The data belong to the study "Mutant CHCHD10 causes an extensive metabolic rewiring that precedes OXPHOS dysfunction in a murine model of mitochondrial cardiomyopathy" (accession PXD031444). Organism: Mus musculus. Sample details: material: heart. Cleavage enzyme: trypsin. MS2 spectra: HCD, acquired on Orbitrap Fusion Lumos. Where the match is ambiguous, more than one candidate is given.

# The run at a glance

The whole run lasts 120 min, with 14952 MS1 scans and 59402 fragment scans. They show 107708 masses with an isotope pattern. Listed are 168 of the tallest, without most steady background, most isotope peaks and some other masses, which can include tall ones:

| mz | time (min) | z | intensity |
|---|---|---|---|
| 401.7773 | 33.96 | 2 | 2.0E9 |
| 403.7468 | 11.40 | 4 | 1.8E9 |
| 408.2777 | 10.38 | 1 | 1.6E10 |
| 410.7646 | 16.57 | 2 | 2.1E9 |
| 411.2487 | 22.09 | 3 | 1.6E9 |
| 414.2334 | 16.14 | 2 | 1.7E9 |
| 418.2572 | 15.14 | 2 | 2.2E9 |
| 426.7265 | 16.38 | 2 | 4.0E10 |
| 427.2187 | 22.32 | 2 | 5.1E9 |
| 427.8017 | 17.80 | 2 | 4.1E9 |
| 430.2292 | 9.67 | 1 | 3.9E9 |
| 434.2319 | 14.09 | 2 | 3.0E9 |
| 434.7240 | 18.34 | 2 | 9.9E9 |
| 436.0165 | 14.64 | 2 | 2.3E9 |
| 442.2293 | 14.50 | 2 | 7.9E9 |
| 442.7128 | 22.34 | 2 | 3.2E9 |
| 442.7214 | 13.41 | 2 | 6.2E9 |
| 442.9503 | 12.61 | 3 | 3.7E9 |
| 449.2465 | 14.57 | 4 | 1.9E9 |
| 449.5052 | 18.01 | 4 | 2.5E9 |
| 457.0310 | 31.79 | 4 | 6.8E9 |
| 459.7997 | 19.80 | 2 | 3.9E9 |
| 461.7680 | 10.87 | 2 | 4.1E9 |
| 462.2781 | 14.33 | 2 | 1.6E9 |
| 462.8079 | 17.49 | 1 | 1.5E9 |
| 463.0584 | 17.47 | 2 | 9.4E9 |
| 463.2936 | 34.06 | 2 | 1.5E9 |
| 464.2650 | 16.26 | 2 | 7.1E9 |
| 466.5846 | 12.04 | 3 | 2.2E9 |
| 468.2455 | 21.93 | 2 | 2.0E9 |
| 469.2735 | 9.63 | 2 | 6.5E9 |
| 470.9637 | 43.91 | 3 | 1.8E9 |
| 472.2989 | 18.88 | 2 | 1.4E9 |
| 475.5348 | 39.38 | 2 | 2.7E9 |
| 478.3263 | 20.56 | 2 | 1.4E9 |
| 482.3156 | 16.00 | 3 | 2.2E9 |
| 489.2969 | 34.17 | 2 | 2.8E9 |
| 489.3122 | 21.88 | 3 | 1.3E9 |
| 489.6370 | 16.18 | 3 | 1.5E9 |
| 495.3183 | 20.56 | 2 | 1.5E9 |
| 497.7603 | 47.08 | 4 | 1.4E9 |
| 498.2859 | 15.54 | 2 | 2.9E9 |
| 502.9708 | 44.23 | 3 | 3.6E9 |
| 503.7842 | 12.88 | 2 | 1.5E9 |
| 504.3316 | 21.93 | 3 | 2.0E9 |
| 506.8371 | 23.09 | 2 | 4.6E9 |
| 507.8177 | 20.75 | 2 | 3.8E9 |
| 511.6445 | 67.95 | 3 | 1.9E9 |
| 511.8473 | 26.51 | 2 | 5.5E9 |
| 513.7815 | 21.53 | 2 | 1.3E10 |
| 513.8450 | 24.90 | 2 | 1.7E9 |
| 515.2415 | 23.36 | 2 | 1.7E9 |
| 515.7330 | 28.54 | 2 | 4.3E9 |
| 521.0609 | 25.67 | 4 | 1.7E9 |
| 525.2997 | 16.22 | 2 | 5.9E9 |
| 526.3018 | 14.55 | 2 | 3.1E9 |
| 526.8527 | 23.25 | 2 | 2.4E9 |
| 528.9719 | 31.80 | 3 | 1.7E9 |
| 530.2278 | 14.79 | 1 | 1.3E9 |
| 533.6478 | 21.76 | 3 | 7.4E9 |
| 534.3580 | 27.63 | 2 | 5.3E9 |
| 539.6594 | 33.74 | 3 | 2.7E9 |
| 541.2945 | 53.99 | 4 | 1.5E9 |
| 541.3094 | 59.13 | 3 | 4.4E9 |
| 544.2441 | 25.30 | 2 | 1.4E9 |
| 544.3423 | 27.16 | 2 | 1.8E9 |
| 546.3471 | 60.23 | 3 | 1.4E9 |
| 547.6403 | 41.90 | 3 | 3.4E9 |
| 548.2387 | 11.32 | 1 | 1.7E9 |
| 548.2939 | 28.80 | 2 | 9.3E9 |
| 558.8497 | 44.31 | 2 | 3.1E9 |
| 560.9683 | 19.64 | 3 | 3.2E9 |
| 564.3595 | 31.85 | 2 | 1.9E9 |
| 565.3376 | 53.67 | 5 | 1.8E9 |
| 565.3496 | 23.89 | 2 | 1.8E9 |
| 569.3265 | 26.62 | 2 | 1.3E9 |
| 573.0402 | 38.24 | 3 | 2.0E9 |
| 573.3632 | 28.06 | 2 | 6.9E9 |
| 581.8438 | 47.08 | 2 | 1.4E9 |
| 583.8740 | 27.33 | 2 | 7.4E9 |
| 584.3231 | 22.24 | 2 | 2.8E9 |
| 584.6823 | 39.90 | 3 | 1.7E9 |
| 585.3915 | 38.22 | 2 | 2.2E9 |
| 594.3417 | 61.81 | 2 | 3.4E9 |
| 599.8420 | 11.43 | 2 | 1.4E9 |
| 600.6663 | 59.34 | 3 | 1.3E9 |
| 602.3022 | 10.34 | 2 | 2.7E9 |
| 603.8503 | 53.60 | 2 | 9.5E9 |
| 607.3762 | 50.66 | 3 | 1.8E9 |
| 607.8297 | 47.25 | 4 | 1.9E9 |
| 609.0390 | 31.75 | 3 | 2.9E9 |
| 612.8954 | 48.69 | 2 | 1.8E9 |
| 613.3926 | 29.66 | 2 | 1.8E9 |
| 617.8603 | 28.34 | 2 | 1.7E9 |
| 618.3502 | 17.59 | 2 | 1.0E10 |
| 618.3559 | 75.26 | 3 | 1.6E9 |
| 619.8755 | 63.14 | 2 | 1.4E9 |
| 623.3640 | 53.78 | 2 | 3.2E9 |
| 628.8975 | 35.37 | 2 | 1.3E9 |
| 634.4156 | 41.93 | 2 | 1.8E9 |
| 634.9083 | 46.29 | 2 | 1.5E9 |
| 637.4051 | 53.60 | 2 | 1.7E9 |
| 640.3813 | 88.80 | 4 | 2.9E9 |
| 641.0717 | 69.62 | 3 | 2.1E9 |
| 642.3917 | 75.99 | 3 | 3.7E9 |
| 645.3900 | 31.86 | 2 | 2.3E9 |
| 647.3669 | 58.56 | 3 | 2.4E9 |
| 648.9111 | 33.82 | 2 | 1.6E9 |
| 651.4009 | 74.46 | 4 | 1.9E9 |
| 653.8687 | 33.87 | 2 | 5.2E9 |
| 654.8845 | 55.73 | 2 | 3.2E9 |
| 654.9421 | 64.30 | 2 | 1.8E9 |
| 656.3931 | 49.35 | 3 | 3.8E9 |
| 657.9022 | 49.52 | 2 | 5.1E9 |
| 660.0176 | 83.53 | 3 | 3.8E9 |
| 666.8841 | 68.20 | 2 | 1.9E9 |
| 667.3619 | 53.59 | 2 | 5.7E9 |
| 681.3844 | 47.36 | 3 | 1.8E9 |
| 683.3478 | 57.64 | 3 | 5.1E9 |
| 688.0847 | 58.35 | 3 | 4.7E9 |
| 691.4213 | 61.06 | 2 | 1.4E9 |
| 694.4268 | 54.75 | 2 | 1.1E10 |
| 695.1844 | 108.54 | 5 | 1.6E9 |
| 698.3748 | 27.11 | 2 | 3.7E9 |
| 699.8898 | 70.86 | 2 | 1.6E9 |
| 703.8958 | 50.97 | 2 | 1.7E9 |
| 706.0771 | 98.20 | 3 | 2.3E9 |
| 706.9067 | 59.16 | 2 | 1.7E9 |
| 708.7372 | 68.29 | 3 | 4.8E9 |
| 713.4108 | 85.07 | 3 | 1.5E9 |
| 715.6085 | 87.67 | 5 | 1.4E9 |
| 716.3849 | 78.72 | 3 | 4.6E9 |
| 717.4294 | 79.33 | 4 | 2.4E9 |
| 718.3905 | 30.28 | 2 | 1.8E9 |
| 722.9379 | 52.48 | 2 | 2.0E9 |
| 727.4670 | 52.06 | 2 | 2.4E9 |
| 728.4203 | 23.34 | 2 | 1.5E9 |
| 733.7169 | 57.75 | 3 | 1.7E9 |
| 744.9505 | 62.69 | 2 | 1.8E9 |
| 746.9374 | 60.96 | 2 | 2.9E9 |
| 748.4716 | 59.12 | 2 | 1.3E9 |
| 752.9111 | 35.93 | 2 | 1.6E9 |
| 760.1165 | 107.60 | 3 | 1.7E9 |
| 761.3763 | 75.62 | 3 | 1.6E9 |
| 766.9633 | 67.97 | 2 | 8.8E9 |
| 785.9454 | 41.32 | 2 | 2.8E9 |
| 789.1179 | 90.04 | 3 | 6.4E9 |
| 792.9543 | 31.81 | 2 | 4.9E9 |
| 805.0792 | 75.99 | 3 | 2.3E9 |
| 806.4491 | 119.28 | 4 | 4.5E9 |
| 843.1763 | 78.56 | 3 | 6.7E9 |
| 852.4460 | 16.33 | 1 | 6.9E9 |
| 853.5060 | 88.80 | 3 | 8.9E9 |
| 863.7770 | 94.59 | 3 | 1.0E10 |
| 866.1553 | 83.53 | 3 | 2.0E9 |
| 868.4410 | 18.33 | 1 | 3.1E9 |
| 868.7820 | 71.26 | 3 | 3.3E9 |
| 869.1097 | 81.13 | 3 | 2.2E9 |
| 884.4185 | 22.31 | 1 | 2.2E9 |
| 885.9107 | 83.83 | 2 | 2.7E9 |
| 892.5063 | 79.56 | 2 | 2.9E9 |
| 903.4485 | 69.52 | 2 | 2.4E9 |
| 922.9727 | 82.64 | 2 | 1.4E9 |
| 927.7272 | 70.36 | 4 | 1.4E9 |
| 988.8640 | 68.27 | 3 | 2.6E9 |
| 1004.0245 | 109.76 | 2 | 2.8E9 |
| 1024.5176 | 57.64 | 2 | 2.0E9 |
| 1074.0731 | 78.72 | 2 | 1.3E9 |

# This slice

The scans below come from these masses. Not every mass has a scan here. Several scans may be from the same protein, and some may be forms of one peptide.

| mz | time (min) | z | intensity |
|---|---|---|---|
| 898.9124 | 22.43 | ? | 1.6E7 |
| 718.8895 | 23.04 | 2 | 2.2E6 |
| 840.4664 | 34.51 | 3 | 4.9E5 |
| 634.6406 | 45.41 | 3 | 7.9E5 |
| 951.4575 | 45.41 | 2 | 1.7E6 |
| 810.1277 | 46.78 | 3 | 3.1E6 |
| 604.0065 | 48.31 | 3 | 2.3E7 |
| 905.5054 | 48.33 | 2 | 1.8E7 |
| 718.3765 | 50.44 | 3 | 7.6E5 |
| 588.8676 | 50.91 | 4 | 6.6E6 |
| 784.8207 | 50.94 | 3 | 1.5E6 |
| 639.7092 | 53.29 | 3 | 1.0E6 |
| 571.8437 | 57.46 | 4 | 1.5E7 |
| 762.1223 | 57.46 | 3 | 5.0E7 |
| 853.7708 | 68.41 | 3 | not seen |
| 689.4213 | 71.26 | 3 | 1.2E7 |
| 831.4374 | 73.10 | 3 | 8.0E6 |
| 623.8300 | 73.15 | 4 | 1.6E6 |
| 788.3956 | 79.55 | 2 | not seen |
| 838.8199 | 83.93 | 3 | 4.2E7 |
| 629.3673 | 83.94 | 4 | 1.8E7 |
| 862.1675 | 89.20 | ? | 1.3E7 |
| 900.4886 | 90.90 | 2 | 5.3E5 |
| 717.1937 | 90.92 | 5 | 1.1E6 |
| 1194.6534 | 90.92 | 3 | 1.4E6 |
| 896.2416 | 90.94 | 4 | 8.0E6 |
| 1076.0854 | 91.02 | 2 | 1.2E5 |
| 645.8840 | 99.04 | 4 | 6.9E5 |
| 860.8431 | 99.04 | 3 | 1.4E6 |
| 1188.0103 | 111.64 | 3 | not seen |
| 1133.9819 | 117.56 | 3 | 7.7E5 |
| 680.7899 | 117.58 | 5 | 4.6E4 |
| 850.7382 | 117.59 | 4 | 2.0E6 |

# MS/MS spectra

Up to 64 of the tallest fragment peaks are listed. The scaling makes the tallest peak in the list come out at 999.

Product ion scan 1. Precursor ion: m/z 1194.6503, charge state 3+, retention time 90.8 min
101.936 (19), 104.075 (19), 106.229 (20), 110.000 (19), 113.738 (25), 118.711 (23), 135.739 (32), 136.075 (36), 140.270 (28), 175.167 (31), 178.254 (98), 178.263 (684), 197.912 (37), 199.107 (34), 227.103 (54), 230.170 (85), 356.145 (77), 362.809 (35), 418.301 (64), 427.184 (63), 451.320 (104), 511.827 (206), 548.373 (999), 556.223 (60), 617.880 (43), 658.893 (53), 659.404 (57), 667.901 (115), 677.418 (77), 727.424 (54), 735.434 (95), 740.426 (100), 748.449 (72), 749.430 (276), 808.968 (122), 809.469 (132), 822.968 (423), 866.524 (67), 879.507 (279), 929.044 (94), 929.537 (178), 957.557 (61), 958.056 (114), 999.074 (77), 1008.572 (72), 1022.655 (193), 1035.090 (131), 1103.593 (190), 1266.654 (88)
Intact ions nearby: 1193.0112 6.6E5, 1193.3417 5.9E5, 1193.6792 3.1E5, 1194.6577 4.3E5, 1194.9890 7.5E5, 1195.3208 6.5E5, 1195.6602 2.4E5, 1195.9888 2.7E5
Best match: (tmtpro)-LGK(tmtpro)DPNTYFIVGTAMVYPEEAEPK(tmtpro)
Match confidence: 0.99
From: DNA damage-binding protein 1 (Ddb1, Q3U1J4)
Annotated peaks:
y2 548.37
b9++ 822.97
b10++ 879.51
b8++ 749.43
b4++ 511.83
b4 1022.66
y7 1103.59
b14-NH3++ 1035.09
b7++ 667.90
b12++ iso1 958.06
y1 451.32
b8-H2O++ 740.43
b11++ 929.04
y8 1266.65
b13-H2O++ 999.07
y3 677.42
internal PEE 356.15
y4 748.45
b1 418.30
internal PEEA 427.18
b12++ 957.56
internal PEEAE 556.22
y3-H2O 659.40
internal PE 227.10
b7-H2O++ 658.89
imm Y 136.08
internal PE-CO 199.11

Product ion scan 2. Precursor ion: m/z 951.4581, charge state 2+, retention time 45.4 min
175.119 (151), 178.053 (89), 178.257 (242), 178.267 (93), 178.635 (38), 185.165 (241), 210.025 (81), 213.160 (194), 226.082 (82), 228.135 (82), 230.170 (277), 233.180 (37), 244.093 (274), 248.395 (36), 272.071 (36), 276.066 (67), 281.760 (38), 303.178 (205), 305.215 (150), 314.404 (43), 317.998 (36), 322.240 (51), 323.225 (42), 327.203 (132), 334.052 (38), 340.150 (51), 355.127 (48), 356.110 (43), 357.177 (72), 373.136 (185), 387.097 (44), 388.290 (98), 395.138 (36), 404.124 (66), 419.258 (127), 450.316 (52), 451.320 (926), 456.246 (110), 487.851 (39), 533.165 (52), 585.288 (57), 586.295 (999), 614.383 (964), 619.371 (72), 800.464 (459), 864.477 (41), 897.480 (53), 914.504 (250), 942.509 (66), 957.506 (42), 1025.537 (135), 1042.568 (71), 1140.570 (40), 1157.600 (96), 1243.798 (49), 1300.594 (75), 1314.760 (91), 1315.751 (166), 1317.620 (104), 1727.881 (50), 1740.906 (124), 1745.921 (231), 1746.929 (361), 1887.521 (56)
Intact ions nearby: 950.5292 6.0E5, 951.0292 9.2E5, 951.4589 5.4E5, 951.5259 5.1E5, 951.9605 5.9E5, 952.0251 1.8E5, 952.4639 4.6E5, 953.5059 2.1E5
Best match: VLNEEC(cam)DQNWYK(tmtpro)
Match confidence: 0.99
From: Growth factor receptor-bound protein 2 (Grb2, Q60631)
Annotated peaks:
y2 614.38
y1 451.32
y3 800.46
internal NE 244.09
y4 914.50
a2 185.17
b2 213.16
internal NEE 373.14
tag ion 305.22
y5-NH3 1025.54
b3 327.20
b4 456.25
y7 1317.62
y6 1157.60
internal LN 228.14
internal NE-H2O 226.08
y7-NH3 1300.59
internal LNE 357.18
y5 1042.57
internal C(cam)D 276.07
internal C(cam)DQ 404.12
b5 585.29
y4-NH3 897.48
internal NEEC(cam) 533.17
internal NEE-H2O 355.13
y6-NH3 1140.57

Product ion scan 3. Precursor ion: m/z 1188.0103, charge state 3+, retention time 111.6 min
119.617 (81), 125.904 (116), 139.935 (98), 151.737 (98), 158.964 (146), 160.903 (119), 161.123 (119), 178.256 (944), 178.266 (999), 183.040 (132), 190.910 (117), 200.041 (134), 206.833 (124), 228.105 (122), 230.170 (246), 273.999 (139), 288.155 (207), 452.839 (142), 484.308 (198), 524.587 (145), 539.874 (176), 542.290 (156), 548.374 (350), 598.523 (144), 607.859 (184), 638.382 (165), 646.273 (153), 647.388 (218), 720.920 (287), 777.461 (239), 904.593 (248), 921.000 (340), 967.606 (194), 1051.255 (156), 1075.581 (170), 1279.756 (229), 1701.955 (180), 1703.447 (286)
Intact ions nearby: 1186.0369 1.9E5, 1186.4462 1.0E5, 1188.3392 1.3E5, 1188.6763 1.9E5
Best match: (tmtpro)-K(tmtpro)TEPATGFIDGDLIESFLDISRPK(tmtpro)
Match confidence: 0.90
From: DNA damage-binding protein 1 (Ddb1, Q3U1J4)
Annotated peaks:
y2 548.37
b12++ 921.00
b8++ 720.92
y5 904.59
b9++ 777.46
y8 1279.76
b7++ 647.39
b3++ 484.31
b3 967.61
b7-H2O++ 638.38

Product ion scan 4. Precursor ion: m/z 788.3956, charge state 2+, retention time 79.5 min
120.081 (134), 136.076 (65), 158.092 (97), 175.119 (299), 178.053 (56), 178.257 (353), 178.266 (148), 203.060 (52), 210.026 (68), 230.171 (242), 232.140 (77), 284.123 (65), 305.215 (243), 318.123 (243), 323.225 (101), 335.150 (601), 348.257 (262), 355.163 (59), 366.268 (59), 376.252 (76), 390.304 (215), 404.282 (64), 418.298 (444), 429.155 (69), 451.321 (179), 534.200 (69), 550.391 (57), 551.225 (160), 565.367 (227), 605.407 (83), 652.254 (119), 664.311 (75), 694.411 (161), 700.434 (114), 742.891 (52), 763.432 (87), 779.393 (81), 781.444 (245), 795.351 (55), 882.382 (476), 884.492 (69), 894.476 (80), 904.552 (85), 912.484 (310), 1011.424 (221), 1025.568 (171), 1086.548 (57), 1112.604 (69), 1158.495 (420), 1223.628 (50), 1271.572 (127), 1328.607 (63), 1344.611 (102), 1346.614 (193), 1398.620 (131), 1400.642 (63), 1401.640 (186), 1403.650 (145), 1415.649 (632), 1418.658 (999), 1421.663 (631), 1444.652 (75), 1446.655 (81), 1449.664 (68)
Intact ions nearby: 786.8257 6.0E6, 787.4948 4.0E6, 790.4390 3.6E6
Best match: (tmtpro)-LFESMLSEC(cam)R
Match confidence: 0.99
From: Signal recognition particle subunit SRP68 (Srp68, Q8BMA6)
Annotated peaks:
y2 335.15
y7 882.38
b1 418.30
y9 1158.50
b5 912.48
y1 175.12
b4 781.44
y2-NH3 318.12
tag ion 305.22
b2 565.37
y8 1011.42
a1 390.30
b6 1025.57
b3 694.41
y4 551.23
imm F 120.08
y1-NH3 158.09
b4-H2O 763.43
p-H2O++ 779.39
b5-H2O 894.48
y5 664.31
a5 884.49
y4-NH3 534.20
b7 1112.60
y6 795.35
b8-H2O 1223.63

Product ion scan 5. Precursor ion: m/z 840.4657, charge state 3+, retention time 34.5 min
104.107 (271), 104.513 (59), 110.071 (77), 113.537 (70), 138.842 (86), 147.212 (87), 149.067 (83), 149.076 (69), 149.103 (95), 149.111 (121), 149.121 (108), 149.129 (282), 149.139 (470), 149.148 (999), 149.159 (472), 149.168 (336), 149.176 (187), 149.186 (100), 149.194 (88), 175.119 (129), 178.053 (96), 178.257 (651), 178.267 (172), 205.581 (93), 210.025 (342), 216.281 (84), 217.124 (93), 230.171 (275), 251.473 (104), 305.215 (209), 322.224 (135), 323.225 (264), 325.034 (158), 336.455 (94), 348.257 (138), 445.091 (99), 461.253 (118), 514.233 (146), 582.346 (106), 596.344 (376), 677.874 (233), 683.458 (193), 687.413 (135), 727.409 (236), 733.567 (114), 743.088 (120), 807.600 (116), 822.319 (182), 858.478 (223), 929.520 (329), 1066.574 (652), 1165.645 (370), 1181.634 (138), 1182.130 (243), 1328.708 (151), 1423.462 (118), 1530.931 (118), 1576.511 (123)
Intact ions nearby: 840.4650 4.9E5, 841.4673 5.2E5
Best match: (tmtpro)-K(tmtpro)MEGHYVHAGNILGTQR
Match confidence: 0.99
From: Large ribosomal subunit protein bL27m (Mrpl27, Q99N92)
Annotated peaks:
y10 1066.57
b5++ 596.34
y11 1165.65
y9 929.52
b7++ 727.41
b6++ 677.87
y8 858.48
tag ion 305.22
y12 1328.71
y6 687.41
y1 175.12
imm H 110.07

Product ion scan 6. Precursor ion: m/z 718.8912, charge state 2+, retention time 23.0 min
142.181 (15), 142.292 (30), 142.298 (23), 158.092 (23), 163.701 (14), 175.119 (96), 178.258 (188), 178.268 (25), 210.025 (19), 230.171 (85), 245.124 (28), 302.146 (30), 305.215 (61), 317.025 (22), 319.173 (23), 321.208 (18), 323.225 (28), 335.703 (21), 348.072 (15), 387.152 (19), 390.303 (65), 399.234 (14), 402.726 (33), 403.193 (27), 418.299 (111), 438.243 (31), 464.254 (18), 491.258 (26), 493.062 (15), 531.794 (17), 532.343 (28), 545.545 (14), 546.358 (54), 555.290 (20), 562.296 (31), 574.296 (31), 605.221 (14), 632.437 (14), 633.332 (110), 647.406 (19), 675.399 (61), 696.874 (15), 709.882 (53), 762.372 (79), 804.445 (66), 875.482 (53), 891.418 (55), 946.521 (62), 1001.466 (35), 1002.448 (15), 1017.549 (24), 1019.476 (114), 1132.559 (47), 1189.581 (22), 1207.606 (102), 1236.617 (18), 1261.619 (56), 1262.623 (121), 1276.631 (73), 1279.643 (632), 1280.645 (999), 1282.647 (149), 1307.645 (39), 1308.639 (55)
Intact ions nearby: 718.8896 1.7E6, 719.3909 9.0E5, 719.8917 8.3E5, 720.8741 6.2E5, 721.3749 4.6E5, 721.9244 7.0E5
Best match: (tmtpro)-LQESTSGTGPR
Match confidence: 0.65
From: Lymphoid enhancer-binding factor 1 (Lef1, P27782), if the peptide is right
Annotated peaks:
y10 1019.48
b1 418.30
y1 175.12
y8 762.37
a1 390.30
b3 675.40
tag ion 305.22
y9 891.42
b2 546.36
p-H2O++ 709.88
y10-H2O 1001.47
y6 574.30
y1-NH3 158.09
a3 647.41
y10-NH3 1002.45

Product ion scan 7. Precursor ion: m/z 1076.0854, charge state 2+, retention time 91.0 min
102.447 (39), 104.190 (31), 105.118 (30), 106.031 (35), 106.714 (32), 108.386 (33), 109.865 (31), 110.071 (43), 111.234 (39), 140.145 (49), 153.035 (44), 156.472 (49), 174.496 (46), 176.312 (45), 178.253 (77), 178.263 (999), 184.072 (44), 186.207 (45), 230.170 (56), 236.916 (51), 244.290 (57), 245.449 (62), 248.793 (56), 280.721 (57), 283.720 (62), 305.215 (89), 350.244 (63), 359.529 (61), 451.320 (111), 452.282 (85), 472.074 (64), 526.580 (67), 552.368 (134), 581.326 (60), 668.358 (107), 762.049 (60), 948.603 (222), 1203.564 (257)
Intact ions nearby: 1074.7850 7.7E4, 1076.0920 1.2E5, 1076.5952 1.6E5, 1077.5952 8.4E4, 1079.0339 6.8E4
Best match: (tmtpro)-FESFC(cam)LDPSLVTK(tmtpro)
Match confidence: 0.99
From: Signal recognition particle subunit SRP68 (Srp68, Q8BMA6)
Annotated peaks:
b7 1203.56
y6 948.60
y2 552.37
y1 451.32
b3 668.36
tag ion 305.22
b1 452.28
b2 581.33

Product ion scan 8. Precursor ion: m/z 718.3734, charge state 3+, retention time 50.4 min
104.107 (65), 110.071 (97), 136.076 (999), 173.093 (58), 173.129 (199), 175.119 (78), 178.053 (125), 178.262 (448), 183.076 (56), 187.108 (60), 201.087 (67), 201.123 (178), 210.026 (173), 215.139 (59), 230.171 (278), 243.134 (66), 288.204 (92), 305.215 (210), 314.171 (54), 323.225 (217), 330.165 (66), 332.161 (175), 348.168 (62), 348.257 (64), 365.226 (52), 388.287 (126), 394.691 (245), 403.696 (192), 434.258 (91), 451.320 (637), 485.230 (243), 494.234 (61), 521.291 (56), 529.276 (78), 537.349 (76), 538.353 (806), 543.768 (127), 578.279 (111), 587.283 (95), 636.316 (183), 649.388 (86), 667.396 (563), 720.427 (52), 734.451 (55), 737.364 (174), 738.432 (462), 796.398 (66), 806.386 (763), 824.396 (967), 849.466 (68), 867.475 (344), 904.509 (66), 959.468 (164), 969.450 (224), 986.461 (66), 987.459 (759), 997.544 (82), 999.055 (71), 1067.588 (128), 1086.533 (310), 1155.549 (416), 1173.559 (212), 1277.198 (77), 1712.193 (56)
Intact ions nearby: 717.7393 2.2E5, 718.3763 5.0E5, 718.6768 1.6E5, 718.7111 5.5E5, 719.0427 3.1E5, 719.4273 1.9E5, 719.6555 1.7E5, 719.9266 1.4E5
Best match: (tmtpro)-ESDTSYVSLEAESK(tmtpro)
Match confidence: 0.99
From: C-reactive protein (Crp, P14847)
Annotated peaks:
imm Y 136.08
b5 824.40
y2 538.35
b5-H2O 806.39
b6 987.46
y1 451.32
y3 667.40
y4 738.43
b8-H2O 1155.55
y5 867.48
b7 1086.53
b6-H2O 969.45
b8 1173.56
tag ion 305.22
internal SL-CO 173.13
b3 636.32
internal SL 201.12
b4 737.36
a6 959.47
y7 1067.59
b1 434.26
y3-H2O 649.39
y5-H2O 849.47
internal EA 201.09
a5 796.40
internal LE 243.13
internal SLE 330.17
internal VS 187.11
internal LE-CO 215.14
internal EA-CO 173.09
b2 521.29
internal EA-H2O 183.08
internal LEA 314.17
y4-H2O 720.43

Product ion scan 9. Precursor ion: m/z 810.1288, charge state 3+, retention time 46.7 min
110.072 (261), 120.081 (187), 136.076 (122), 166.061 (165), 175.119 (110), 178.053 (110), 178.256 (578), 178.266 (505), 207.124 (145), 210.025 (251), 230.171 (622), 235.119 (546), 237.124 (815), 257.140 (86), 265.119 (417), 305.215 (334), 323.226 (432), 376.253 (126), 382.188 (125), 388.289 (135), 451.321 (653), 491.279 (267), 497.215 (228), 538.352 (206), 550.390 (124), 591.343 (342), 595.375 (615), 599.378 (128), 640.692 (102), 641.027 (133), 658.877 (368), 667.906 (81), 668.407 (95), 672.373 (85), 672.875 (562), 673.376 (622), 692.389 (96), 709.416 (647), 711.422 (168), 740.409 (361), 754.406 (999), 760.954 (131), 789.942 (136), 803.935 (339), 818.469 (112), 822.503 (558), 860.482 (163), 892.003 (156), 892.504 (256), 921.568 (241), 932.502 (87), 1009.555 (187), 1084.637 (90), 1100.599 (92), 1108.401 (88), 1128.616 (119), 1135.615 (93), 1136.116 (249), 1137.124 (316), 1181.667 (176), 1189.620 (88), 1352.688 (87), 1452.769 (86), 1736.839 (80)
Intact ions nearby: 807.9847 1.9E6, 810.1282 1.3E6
Best match: (tmtpro)-ADK(tmtpro)SGNYYVLNGSK(tmtpro)
Match confidence: 0.99
From: Short/branched chain specific acyl-CoA dehydrogenase, mitochondrial (Acadsb, Q9DBL1)
Annotated peaks:
b8++ 754.41
y1 451.32
y4 709.42
b7++ iso1 673.38
y3 595.38
b7++ 672.88
y5 822.50
b6++ 591.34
b9++ 803.94
tag ion 305.22
b2 491.28
y6 921.57
y2 538.35
b6 1181.67
b10++ 860.48
b1 376.25
imm Y 136.08
y4-NH3 692.39
y7 1084.64
y9-H2O++ 672.37

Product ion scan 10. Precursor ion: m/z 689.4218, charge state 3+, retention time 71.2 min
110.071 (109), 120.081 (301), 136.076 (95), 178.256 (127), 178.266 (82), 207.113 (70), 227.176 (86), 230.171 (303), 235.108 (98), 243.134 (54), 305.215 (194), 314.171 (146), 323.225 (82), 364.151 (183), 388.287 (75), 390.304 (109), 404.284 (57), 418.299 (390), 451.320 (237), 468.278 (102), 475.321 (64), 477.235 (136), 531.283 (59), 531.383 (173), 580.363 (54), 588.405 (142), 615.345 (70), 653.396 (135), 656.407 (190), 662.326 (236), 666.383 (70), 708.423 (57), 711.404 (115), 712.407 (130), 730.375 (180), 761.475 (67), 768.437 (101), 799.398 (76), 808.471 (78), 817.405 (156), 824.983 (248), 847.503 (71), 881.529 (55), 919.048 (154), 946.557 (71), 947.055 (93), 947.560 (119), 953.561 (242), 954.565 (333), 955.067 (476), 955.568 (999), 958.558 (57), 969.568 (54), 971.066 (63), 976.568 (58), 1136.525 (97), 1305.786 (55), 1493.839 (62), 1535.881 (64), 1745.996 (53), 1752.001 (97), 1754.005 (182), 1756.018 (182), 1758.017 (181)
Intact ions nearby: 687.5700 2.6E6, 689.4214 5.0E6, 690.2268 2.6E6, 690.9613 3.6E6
Best match: (tmtpro)-IITEGASILRQEK(tmtpro)
Match confidence: 0.99
From: Protein phosphatase 3 catalytic subunit alpha (Ppp3ca, P63328)
Annotated peaks:
b1 418.30
y12++ 824.98
y1 451.32
tag ion 305.22
b2 531.38
y9++ 653.40
a1 390.30
y11++ 768.44
b12++ 808.47
y4-NH3 847.50
b4 761.48
y11 1535.88
b7 976.57
b7-H2O 958.56
y3 708.42
y9 1305.79
y2 580.36

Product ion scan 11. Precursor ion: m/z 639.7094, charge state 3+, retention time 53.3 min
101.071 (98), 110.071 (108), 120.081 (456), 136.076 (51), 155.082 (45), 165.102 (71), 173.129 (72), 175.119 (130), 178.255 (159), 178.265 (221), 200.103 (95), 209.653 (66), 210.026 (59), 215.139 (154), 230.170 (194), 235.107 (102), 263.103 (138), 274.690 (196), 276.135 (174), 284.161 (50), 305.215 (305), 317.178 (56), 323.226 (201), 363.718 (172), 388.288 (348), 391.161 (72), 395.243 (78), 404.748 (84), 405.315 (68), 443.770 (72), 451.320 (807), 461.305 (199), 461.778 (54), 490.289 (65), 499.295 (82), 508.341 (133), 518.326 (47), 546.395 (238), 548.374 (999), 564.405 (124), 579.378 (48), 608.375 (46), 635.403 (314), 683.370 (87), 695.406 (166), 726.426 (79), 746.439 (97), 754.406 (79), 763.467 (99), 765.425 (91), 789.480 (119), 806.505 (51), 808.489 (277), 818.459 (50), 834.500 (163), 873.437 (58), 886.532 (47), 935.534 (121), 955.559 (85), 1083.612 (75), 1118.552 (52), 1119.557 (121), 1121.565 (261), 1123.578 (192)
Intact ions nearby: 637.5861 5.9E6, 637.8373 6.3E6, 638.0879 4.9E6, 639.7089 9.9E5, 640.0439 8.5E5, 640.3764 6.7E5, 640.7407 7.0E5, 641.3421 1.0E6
Best match: LK(tmtpro)FDFQAQSPK(tmtpro)
Match confidence: 0.99
From: Vinexin (Sorbs3, Q9R1Z8)
Annotated peaks:
y2 548.37
y1 451.32
imm F 120.08
y3 635.40
tag ion 305.22
b4 808.49
b2 546.40
y2++ 274.69
internal FQ 276.14
internal K(tmtpro)FD 695.41
y5 834.50
internal FD 263.10
internal FD-CO 235.11
y4 763.47
imm Q 101.07
y4-NH3 746.44
internal QA 200.10
b5 955.56
b4++ 404.75
b6 1083.61
internal DFQ 391.16

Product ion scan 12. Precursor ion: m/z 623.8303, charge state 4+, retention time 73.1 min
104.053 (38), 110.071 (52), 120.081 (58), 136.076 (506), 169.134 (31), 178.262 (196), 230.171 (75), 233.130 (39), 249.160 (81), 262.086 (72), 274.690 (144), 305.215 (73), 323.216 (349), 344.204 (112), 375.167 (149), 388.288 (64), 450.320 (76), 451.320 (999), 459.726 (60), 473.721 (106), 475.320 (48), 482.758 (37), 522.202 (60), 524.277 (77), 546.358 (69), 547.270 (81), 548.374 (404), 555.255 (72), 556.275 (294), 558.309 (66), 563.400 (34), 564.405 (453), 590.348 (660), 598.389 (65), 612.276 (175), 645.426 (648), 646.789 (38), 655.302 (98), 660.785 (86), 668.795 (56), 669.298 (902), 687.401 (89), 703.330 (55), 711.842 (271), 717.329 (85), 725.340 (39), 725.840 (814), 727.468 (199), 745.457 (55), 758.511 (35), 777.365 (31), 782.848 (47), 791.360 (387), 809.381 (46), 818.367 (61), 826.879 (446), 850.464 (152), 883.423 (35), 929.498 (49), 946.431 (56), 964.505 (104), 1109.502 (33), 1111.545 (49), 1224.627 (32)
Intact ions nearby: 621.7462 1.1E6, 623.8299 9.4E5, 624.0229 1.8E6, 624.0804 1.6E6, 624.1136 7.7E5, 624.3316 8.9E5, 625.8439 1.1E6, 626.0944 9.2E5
Best match: (tmtpro)-TEC(cam)NHYNNIMALYLK(tmtpro)
Match confidence: 0.99
From: DNA damage-binding protein 1 (Ddb1, Q3U1J4)
Annotated peaks:
y1 451.32
b8++ 669.30
b9++ 725.84
imm Y 136.08
y2 564.41
b11++ 826.88
b10++ 791.36
y3 727.47
b7++ 612.28
b5++ 473.72
b8-NH3++ 660.79
b9-NH3++ 717.33
tag ion 305.22
b6++ 555.26
b11-NH3++ 818.37
b5 946.43
imm H 110.07
b10-NH3++ 782.85
b4 809.38
imm M 104.05
b12++ 883.42
b6 1109.50
Likely interfering peptide: (tmtpro)-GLDPYNM(ox)LPPK(tmtpro) (3+, m/z 623.69): b2 475.32, y2 548.37, b3 590.35, y3 645.43, b4 687.40, y4 758.51, b5 850.46, b6 964.51, b7 1111.55, b8 1224.63

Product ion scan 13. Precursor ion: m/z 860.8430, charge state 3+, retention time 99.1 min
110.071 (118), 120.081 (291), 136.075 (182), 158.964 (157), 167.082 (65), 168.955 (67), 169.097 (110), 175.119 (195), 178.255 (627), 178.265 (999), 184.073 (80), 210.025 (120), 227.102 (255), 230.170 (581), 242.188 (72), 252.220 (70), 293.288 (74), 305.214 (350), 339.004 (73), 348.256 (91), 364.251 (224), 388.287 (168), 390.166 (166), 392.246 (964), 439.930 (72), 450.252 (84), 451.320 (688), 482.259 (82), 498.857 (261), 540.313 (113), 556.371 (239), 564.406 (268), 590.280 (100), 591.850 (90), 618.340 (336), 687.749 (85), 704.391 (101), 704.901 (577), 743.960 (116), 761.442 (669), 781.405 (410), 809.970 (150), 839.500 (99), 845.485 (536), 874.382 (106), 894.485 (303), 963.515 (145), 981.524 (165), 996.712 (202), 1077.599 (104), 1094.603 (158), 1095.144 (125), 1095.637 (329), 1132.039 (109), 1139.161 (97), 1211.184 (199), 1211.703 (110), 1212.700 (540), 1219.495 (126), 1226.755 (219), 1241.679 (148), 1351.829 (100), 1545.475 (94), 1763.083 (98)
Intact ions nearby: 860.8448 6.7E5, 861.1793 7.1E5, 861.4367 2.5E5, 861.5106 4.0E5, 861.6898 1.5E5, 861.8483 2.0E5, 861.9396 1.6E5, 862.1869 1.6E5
Best match: (tmtpro)-SPEYLSLFIDDK(tmtpro)LK(tmtpro)
Match confidence: 0.99
From: Cullin-3 (Cul3, Q9JLV5)
Annotated peaks:
b1 392.25
y1 451.32
b4 781.41
tag ion 305.21
b3 618.34
b5 894.49
imm F 120.08
y2 564.41
y3++ 498.86
y4++ 556.37
a1 364.25
y5 1226.76
y3 996.71
imm Y 136.08
internal PEY 390.17
b6 981.52
b7 1094.60
b8 1241.68
b6-H2O 963.52
y13++ 1095.14
y7++ 743.96
internal PEYLS 590.28

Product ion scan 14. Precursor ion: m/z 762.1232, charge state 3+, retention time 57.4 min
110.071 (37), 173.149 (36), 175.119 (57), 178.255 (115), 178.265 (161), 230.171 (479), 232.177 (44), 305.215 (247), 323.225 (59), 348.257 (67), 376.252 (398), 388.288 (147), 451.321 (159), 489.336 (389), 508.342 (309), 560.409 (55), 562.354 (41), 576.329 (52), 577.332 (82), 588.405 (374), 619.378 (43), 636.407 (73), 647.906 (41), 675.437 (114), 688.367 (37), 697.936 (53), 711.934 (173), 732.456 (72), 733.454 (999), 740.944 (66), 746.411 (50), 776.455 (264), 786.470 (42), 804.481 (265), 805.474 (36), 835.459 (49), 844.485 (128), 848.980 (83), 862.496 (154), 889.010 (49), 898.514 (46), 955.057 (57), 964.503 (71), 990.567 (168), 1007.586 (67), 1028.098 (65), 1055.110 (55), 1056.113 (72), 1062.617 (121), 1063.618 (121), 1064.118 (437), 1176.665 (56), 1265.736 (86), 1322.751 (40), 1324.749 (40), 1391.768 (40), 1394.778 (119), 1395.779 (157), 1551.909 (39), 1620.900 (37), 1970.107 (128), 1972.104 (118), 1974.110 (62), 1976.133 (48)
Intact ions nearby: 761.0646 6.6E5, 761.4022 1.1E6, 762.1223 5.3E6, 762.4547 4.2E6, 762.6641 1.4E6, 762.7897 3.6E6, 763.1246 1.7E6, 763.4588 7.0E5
Best match: (tmtpro)-ALVSEWK(tmtpro)EPQGK(tmtpro)
Match confidence: 0.99
From: DNA damage-binding protein 1 (Ddb1, Q3U1J4)
Annotated peaks:
y4 733.45
b1 376.25
b2 489.34
b3 588.41
y2 508.34
b5 804.48
b8++ 776.46
tag ion 305.22
b7++ 711.93
b6 990.57
y1 451.32
y5 862.50
y5-H2O 844.49
b4 675.44
y9++ 848.98
y3 636.41
a1 348.26
y7++ 740.94
y11++ 955.06
a3 560.41
b10++ 889.01
internal SEWK(tmtpro) 835.46
y10++ 898.51
y3-NH3 619.38
b5-H2O 786.47
y6++ 647.91
internal K(tmtpro)E 562.35
b8 1551.91

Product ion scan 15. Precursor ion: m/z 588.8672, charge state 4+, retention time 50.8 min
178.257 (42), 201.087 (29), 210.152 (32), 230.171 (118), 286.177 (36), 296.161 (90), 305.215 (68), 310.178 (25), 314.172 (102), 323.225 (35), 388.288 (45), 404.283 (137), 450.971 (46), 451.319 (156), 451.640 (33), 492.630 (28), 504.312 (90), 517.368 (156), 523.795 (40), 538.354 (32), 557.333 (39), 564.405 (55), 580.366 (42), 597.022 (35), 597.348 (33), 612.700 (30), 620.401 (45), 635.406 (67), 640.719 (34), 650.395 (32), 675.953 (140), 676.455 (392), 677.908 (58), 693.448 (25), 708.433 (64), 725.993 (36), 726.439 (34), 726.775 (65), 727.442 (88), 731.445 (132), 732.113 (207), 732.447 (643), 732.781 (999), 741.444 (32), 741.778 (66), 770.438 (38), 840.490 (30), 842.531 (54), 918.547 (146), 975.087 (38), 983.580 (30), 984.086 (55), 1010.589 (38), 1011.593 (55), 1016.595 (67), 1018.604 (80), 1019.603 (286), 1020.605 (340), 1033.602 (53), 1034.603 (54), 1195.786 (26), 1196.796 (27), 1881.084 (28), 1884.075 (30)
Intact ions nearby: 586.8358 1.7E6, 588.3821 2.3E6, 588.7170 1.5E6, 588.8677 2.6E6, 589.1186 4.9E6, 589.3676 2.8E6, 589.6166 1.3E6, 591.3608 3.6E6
Best match: (tmtpro)-VIPLDRDNK(tmtpro)ELK(tmtpro)
Match confidence: 0.99
From: DNA damage-binding protein 1 (Ddb1, Q3U1J4)
Annotated peaks:
b2 517.37
y1 451.32
y10++ 918.55
b1 404.28
y7+++ 504.31
tag ion 305.22
y6++ 677.91
y2 564.41
b5 842.53
y5++ 620.40
b7++ 557.33
y11++ 975.09
b10+++ 597.02
y11+++ 650.40
y10+++ 612.70
y3 693.45

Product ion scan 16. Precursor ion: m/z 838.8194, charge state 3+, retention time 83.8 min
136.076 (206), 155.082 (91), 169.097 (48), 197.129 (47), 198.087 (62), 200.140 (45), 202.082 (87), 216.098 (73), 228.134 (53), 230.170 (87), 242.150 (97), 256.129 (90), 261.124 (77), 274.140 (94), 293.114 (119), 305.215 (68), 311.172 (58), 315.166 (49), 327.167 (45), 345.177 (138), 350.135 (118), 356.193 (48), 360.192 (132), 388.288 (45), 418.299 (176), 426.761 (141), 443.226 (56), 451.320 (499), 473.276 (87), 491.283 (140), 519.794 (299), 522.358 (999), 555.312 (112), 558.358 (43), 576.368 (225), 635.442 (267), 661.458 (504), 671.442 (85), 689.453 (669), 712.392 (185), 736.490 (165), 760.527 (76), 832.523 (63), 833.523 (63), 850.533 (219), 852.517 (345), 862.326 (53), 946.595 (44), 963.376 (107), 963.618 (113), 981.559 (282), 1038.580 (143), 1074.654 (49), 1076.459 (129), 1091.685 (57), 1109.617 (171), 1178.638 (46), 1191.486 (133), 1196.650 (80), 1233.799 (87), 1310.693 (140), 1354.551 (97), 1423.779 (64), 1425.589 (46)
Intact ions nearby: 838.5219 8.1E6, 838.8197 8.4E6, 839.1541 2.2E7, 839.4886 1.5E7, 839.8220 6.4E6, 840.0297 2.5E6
Best match: (tmtpro)-IGTIYEGASNIQLNTIAK(tmtpro)
Match confidence: 0.99
From: Short/branched chain specific acyl-CoA dehydrogenase, mitochondrial (Acadsb, Q9DBL1)
Annotated peaks:
y2 522.36
b4 689.45
a4 661.46
y1 451.32
b5 852.52
b6 981.56
y3 635.44
b3 576.37
y5 850.53
imm Y 136.08
b1 418.30
b8 1109.62
y4 736.49
b7 1038.58
b10 1310.69
internal YE 293.11
internal YEG 350.14
y6 963.62
internal IQ 242.15
internal SN 202.08
b4-H2O 671.44
b9 1196.65
internal NT 216.10
tag ion 305.22
b11 1423.78
y5-H2O iso1 833.52
y5-H2O 832.52
internal NT-H2O 198.09
y7 1091.69
internal SNIQ 443.23
internal NI 228.13
internal SNI 315.17
y7-NH3 1074.65
internal NIQ 356.19
b9-H2O 1178.64
internal NI-CO 200.14
y6-NH3 946.60
b3-H2O 558.36

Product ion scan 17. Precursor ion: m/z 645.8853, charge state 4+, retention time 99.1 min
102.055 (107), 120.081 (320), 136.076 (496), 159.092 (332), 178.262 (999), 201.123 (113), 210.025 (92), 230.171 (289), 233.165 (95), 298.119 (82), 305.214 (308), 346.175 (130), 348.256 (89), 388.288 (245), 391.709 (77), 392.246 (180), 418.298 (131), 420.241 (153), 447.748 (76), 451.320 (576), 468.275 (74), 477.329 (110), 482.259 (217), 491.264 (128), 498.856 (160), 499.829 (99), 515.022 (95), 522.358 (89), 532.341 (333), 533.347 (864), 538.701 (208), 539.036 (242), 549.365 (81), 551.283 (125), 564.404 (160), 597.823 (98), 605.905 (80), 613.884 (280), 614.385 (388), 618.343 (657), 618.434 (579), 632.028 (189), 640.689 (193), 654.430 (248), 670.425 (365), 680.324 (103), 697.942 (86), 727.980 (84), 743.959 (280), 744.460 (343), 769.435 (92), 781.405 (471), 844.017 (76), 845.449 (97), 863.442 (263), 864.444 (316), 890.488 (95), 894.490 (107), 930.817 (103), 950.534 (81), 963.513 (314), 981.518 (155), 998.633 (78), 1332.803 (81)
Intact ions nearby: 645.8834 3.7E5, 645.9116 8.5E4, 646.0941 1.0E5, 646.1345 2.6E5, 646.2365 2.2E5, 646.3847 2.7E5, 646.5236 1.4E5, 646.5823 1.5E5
Same neutral mass as scan 13, in a different charge state and at about the same time. Recurring here: scan 13's b3, b4, b5, b6, y1, y2, y3++ and y7++.
Best match: (tmtpro)-SPEYLSLFIDDK(tmtpro)LK(tmtpro)
Match confidence: 0.99
From: Cullin-3 (Cul3, Q9JLV5)
Annotated peaks:
b3 618.34
y1 451.32
imm Y 136.08
b4 781.41
y5++ iso1 614.39
y6++ 670.43
y7++ iso1 744.46
imm F 120.08
b6-H2O 963.51
tag ion 305.21
y7++ 743.96
y5++ 613.88
b1 392.25
y2 564.40
y3++ 498.86
b6 981.52
imm E 102.06
b5 894.49
y9++ 844.02

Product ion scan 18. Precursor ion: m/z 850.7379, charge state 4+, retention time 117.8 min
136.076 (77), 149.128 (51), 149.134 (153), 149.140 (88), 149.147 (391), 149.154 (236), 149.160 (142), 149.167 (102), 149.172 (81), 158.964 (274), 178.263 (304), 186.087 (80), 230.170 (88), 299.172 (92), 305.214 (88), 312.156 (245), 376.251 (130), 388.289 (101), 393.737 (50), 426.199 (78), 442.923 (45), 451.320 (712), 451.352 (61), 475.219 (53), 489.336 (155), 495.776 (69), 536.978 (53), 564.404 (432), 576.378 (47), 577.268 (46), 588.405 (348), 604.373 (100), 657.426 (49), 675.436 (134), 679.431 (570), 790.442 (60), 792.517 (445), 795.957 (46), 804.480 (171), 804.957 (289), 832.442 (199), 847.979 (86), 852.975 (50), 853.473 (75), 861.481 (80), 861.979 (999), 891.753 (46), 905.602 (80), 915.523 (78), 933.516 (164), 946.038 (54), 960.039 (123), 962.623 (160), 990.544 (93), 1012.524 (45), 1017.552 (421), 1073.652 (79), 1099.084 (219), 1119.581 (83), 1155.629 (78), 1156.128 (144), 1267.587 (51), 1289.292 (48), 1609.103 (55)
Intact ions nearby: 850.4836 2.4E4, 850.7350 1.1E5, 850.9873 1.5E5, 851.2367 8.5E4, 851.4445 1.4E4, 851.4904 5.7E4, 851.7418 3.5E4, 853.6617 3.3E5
Best match: (tmtpro)-ALVSEEGEGK(tmtpro)NPVDYIQGLLDLK(tmtpro)
Match confidence: 0.99
From: Cullin-3 (Cul3, Q9JLV5)
Annotated peaks:
b11++ 861.98
y1 451.32
y3 679.43
y4 792.52
y2 564.40
b14++ 1017.55
b3 588.41
b10++ 804.96
internal PVD 312.16
b15++ 1099.08
b5 804.48
b6 933.52
y6 962.62
b2 489.34
b16++ iso1 1156.13
b4 675.44
b1 376.25
b13++ 960.04
internal GK(tmtpro)N 604.37
b7 990.54
internal IQG 299.17
tag ion 305.21
b8 1119.58
internal QG 186.09
y5 905.60
y7-NH3 1073.65
b16++ 1155.63
internal NPVD 426.20
imm Y 136.08
b11-NH3++ 853.47
internal PVDY 475.22
b11-H2O++ 852.98
b4-H2O 657.43
b10-H2O++ 795.96

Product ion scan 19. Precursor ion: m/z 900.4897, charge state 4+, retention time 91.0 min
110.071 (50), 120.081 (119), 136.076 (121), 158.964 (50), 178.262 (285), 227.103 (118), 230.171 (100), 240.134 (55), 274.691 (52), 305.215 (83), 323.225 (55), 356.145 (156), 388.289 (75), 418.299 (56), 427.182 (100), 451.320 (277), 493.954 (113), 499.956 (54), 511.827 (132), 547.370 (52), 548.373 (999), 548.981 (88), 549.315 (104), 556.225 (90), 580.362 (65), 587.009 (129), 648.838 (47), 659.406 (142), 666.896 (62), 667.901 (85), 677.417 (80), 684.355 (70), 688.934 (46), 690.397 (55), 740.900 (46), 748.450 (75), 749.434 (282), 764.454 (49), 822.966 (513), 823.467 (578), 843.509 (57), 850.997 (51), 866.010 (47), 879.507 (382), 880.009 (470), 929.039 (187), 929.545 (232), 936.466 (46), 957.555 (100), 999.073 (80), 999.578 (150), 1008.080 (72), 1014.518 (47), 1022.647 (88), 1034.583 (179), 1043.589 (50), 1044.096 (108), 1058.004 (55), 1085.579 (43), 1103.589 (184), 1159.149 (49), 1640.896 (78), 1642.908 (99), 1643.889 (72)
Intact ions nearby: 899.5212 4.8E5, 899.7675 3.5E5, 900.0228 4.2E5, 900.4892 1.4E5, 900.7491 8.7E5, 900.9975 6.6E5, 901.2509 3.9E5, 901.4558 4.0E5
Best match: (tmtpro)-LGK(tmtpro)DPNTYFIVGTAM(ox)VYPEEAEPK(tmtpro) isolated at M+1
Match confidence: 0.99
From: DNA damage-binding protein 1 (Ddb1, Q3U1J4)
Annotated peaks:
y2 548.37
b9++ iso1 823.47
b9++ 822.97
b10++ iso1 880.01
b10++ 879.51
b8++ 749.43
y1 451.32
b11++ iso1 929.55
b11++ 929.04
y7 1103.59
b14-H2O++ 1034.58
internal PEE 356.15
b13-H2O++ iso1 999.58
y3-H2O 659.41
b4++ 511.83
imm Y 136.08
imm F 120.08
internal PE 227.10
b14++ iso1 1044.10
internal PEEA 427.18
b12++ 957.56
internal PEEAE 556.23
b4 1022.65
b7++ 667.90
tag ion 305.22
y3 677.42
b13-H2O++ 999.07
y4 748.45
b13++ 1008.08
b1 418.30
y2++ 274.69
b14++ 1043.59
y7-H2O 1085.58

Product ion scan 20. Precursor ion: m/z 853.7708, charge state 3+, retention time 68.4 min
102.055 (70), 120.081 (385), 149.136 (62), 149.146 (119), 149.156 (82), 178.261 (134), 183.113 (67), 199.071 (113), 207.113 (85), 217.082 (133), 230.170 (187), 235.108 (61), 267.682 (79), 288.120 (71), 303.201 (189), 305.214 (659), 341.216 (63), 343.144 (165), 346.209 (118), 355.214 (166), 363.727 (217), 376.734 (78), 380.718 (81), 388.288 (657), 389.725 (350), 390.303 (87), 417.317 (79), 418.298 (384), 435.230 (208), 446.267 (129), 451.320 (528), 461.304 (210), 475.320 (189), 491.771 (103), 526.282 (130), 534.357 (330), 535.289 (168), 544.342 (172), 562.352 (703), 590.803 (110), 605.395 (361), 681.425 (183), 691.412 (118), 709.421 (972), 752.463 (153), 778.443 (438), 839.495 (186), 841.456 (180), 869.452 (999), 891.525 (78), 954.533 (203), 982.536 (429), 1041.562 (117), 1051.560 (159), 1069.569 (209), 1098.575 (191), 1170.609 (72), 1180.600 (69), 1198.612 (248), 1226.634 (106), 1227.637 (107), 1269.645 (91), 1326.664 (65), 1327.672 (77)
Best match: (tmtpro)-LGSFC(cam)LSEAGAGSDSFAM(ox)K(tmtpro)
Match confidence: 0.90
From: Short/branched chain specific acyl-CoA dehydrogenase, mitochondrial (Acadsb, Q9DBL1)
Annotated peaks:
b5 869.45
b4 709.42
b3 562.35
tag ion 305.21
y1 451.32
b6 982.54
imm F 120.08
b1 418.30
y3-CH4SO 605.40
a3 534.36
b8 1198.61
b7 1069.57
y8-CH4SO 1098.58
b2 475.32
y5-CH4SO 839.50
a4 681.43
a5 841.46
b3-H2O 544.34
b7-H2O 1051.56
y4-CH4SO 752.46
internal SE 217.08
b4-H2O 691.41
internal SE-H2O 199.07
y10-CH4SO iso1 1227.64
y10-CH4SO 1226.63
b9 1269.65
a1 390.30
internal SF-CO 207.11
b10 iso1 1327.67
a8 1170.61
internal SEA 288.12
imm E 102.06
b8-H2O 1180.60
b10 1326.66
internal SF 235.11

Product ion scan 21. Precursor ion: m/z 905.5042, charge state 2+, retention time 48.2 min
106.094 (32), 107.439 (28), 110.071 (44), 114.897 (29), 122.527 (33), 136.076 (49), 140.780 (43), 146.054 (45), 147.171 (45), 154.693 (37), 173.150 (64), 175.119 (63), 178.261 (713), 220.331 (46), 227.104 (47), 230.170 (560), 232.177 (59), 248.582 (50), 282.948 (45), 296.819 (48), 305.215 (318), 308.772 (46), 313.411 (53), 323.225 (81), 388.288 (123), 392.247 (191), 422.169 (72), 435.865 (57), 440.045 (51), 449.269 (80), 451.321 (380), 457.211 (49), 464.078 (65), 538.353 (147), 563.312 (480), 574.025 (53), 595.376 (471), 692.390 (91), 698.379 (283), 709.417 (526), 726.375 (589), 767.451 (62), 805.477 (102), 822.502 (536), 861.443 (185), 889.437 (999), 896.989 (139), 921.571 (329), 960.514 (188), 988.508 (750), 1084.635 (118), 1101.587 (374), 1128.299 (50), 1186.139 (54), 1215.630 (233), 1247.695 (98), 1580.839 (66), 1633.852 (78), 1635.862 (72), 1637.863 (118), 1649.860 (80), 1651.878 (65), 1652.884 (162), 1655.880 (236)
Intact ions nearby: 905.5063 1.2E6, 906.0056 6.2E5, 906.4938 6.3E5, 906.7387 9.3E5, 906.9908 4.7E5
Relative to scan 9, the neutral mass is about 618.37 Da lighter. The peaks in common include that scan's y1, y2, y3, y4, y5, y6 and y7.
Best match: (tmtpro)-SGNYYVLNGSK(tmtpro)
Match confidence: 0.99
From: Short/branched chain specific acyl-CoA dehydrogenase, mitochondrial (Acadsb, Q9DBL1)
Annotated peaks:
b5 889.44
b6 988.51
b4 726.38
y5 822.50
y4 709.42
b3 563.31
y3 595.38
y1 451.32
b7 1101.59
y6 921.57
tag ion 305.22
a4 698.38
b8 1215.63
b1 392.25
a6 960.51
a5 861.44
y2 538.35
p-NH3++ 896.99
y7 1084.64
y5-NH3 805.48
y8 1247.70
y4-NH3 692.39
b2 449.27
imm Y 136.08

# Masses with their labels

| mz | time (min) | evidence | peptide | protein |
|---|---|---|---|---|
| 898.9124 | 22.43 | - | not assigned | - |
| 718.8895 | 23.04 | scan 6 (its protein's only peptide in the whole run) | (tmtpro)-LQESTSGTGPR (uncertain) | Lef1, if the peptide is right (rests on one peptide) |
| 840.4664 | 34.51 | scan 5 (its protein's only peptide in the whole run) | (tmtpro)-K(tmtpro)MEGHYVHAGNILGTQR | Mrpl27 (rests on one peptide) |
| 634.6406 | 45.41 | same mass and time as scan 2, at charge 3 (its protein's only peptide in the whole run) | VLNEEC(cam)DQNWYK(tmtpro) | Grb2 (rests on one peptide) |
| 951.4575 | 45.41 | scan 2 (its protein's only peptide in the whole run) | VLNEEC(cam)DQNWYK(tmtpro) | Grb2 (rests on one peptide) |
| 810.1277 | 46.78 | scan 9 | (tmtpro)-ADK(tmtpro)SGNYYVLNGSK(tmtpro) | Acadsb |
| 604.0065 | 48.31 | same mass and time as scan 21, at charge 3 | (tmtpro)-SGNYYVLNGSK(tmtpro) | Acadsb |
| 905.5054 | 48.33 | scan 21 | (tmtpro)-SGNYYVLNGSK(tmtpro) | Acadsb |
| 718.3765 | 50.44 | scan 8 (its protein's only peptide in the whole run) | (tmtpro)-ESDTSYVSLEAESK(tmtpro) | Crp (rests on one peptide) |
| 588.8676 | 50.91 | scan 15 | (tmtpro)-VIPLDRDNK(tmtpro)ELK(tmtpro) | Ddb1 |
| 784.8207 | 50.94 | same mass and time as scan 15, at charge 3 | (tmtpro)-VIPLDRDNK(tmtpro)ELK(tmtpro) | Ddb1 |
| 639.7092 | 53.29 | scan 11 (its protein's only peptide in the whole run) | LK(tmtpro)FDFQAQSPK(tmtpro) | Sorbs3 (rests on one peptide) |
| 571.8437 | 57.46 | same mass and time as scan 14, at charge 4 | (tmtpro)-ALVSEWK(tmtpro)EPQGK(tmtpro) | Ddb1 |
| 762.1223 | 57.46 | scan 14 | (tmtpro)-ALVSEWK(tmtpro)EPQGK(tmtpro) | Ddb1 |
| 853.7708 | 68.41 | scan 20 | (tmtpro)-LGSFC(cam)LSEAGAGSDSFAM(ox)K(tmtpro) | Acadsb |
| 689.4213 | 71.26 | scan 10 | (tmtpro)-IITEGASILRQEK(tmtpro) | Ppp3ca |
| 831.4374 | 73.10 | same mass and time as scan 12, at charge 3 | (tmtpro)-TEC(cam)NHYNNIMALYLK(tmtpro) | Ddb1 |
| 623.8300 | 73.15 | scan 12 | (tmtpro)-TEC(cam)NHYNNIMALYLK(tmtpro) | Ddb1 |
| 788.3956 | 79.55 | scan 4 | (tmtpro)-LFESMLSEC(cam)R | Srp68 |
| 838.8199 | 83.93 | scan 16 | (tmtpro)-IGTIYEGASNIQLNTIAK(tmtpro) | Acadsb |
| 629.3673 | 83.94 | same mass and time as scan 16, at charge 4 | (tmtpro)-IGTIYEGASNIQLNTIAK(tmtpro) | Acadsb |
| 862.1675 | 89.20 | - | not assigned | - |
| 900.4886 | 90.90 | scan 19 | (tmtpro)-LGK(tmtpro)DPNTYFIVGTAM(ox)VYPEEAEPK(tmtpro) isolated at M+1 | Ddb1 |
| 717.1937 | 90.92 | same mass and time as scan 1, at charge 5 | (tmtpro)-LGK(tmtpro)DPNTYFIVGTAMVYPEEAEPK(tmtpro) | Ddb1 |
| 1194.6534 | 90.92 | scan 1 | (tmtpro)-LGK(tmtpro)DPNTYFIVGTAMVYPEEAEPK(tmtpro) | Ddb1 |
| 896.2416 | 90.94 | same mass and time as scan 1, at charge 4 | (tmtpro)-LGK(tmtpro)DPNTYFIVGTAMVYPEEAEPK(tmtpro) | Ddb1 |
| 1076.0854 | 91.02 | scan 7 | (tmtpro)-FESFC(cam)LDPSLVTK(tmtpro) | Srp68 |
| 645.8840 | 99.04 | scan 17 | (tmtpro)-SPEYLSLFIDDK(tmtpro)LK(tmtpro) | Cul3 |
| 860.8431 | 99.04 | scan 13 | (tmtpro)-SPEYLSLFIDDK(tmtpro)LK(tmtpro) | Cul3 |
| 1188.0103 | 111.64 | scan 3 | (tmtpro)-K(tmtpro)TEPATGFIDGDLIESFLDISRPK(tmtpro) | Ddb1 |
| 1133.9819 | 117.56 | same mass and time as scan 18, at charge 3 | (tmtpro)-ALVSEEGEGK(tmtpro)NPVDYIQGLLDLK(tmtpro) | Cul3 |
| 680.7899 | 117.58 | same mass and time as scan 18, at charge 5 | (tmtpro)-ALVSEEGEGK(tmtpro)NPVDYIQGLLDLK(tmtpro) | Cul3 |
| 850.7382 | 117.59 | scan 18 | (tmtpro)-ALVSEEGEGK(tmtpro)NPVDYIQGLLDLK(tmtpro) | Cul3 |

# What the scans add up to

- Scans 1, 3, 12, 14, 15 and 19: 5 peptides of DNA damage-binding protein 1 (Ddb1, Q3U1J4). These scans cover residues 142-153, 485-496, 821-844, 901-915 and 1081-1104 of its 1140 residues.
- Scans 4 and 7: 2 peptides of Signal recognition particle subunit SRP68 (Srp68, Q8BMA6). These scans cover residues 335-344 and 556-568 of its 625 residues.
- Scans 9, 16, 20 and 21: 4 peptides of Short/branched chain specific acyl-CoA dehydrogenase, mitochondrial (Acadsb, Q9DBL1). These scans cover residues 171-189, 192-205 and 409-426 of its 432 residues.
- Scans 13, 17 and 18: 2 peptides of Cullin-3 (Cul3, Q9JLV5). These scans cover residues 327-349 and 384-397 of its 768 residues.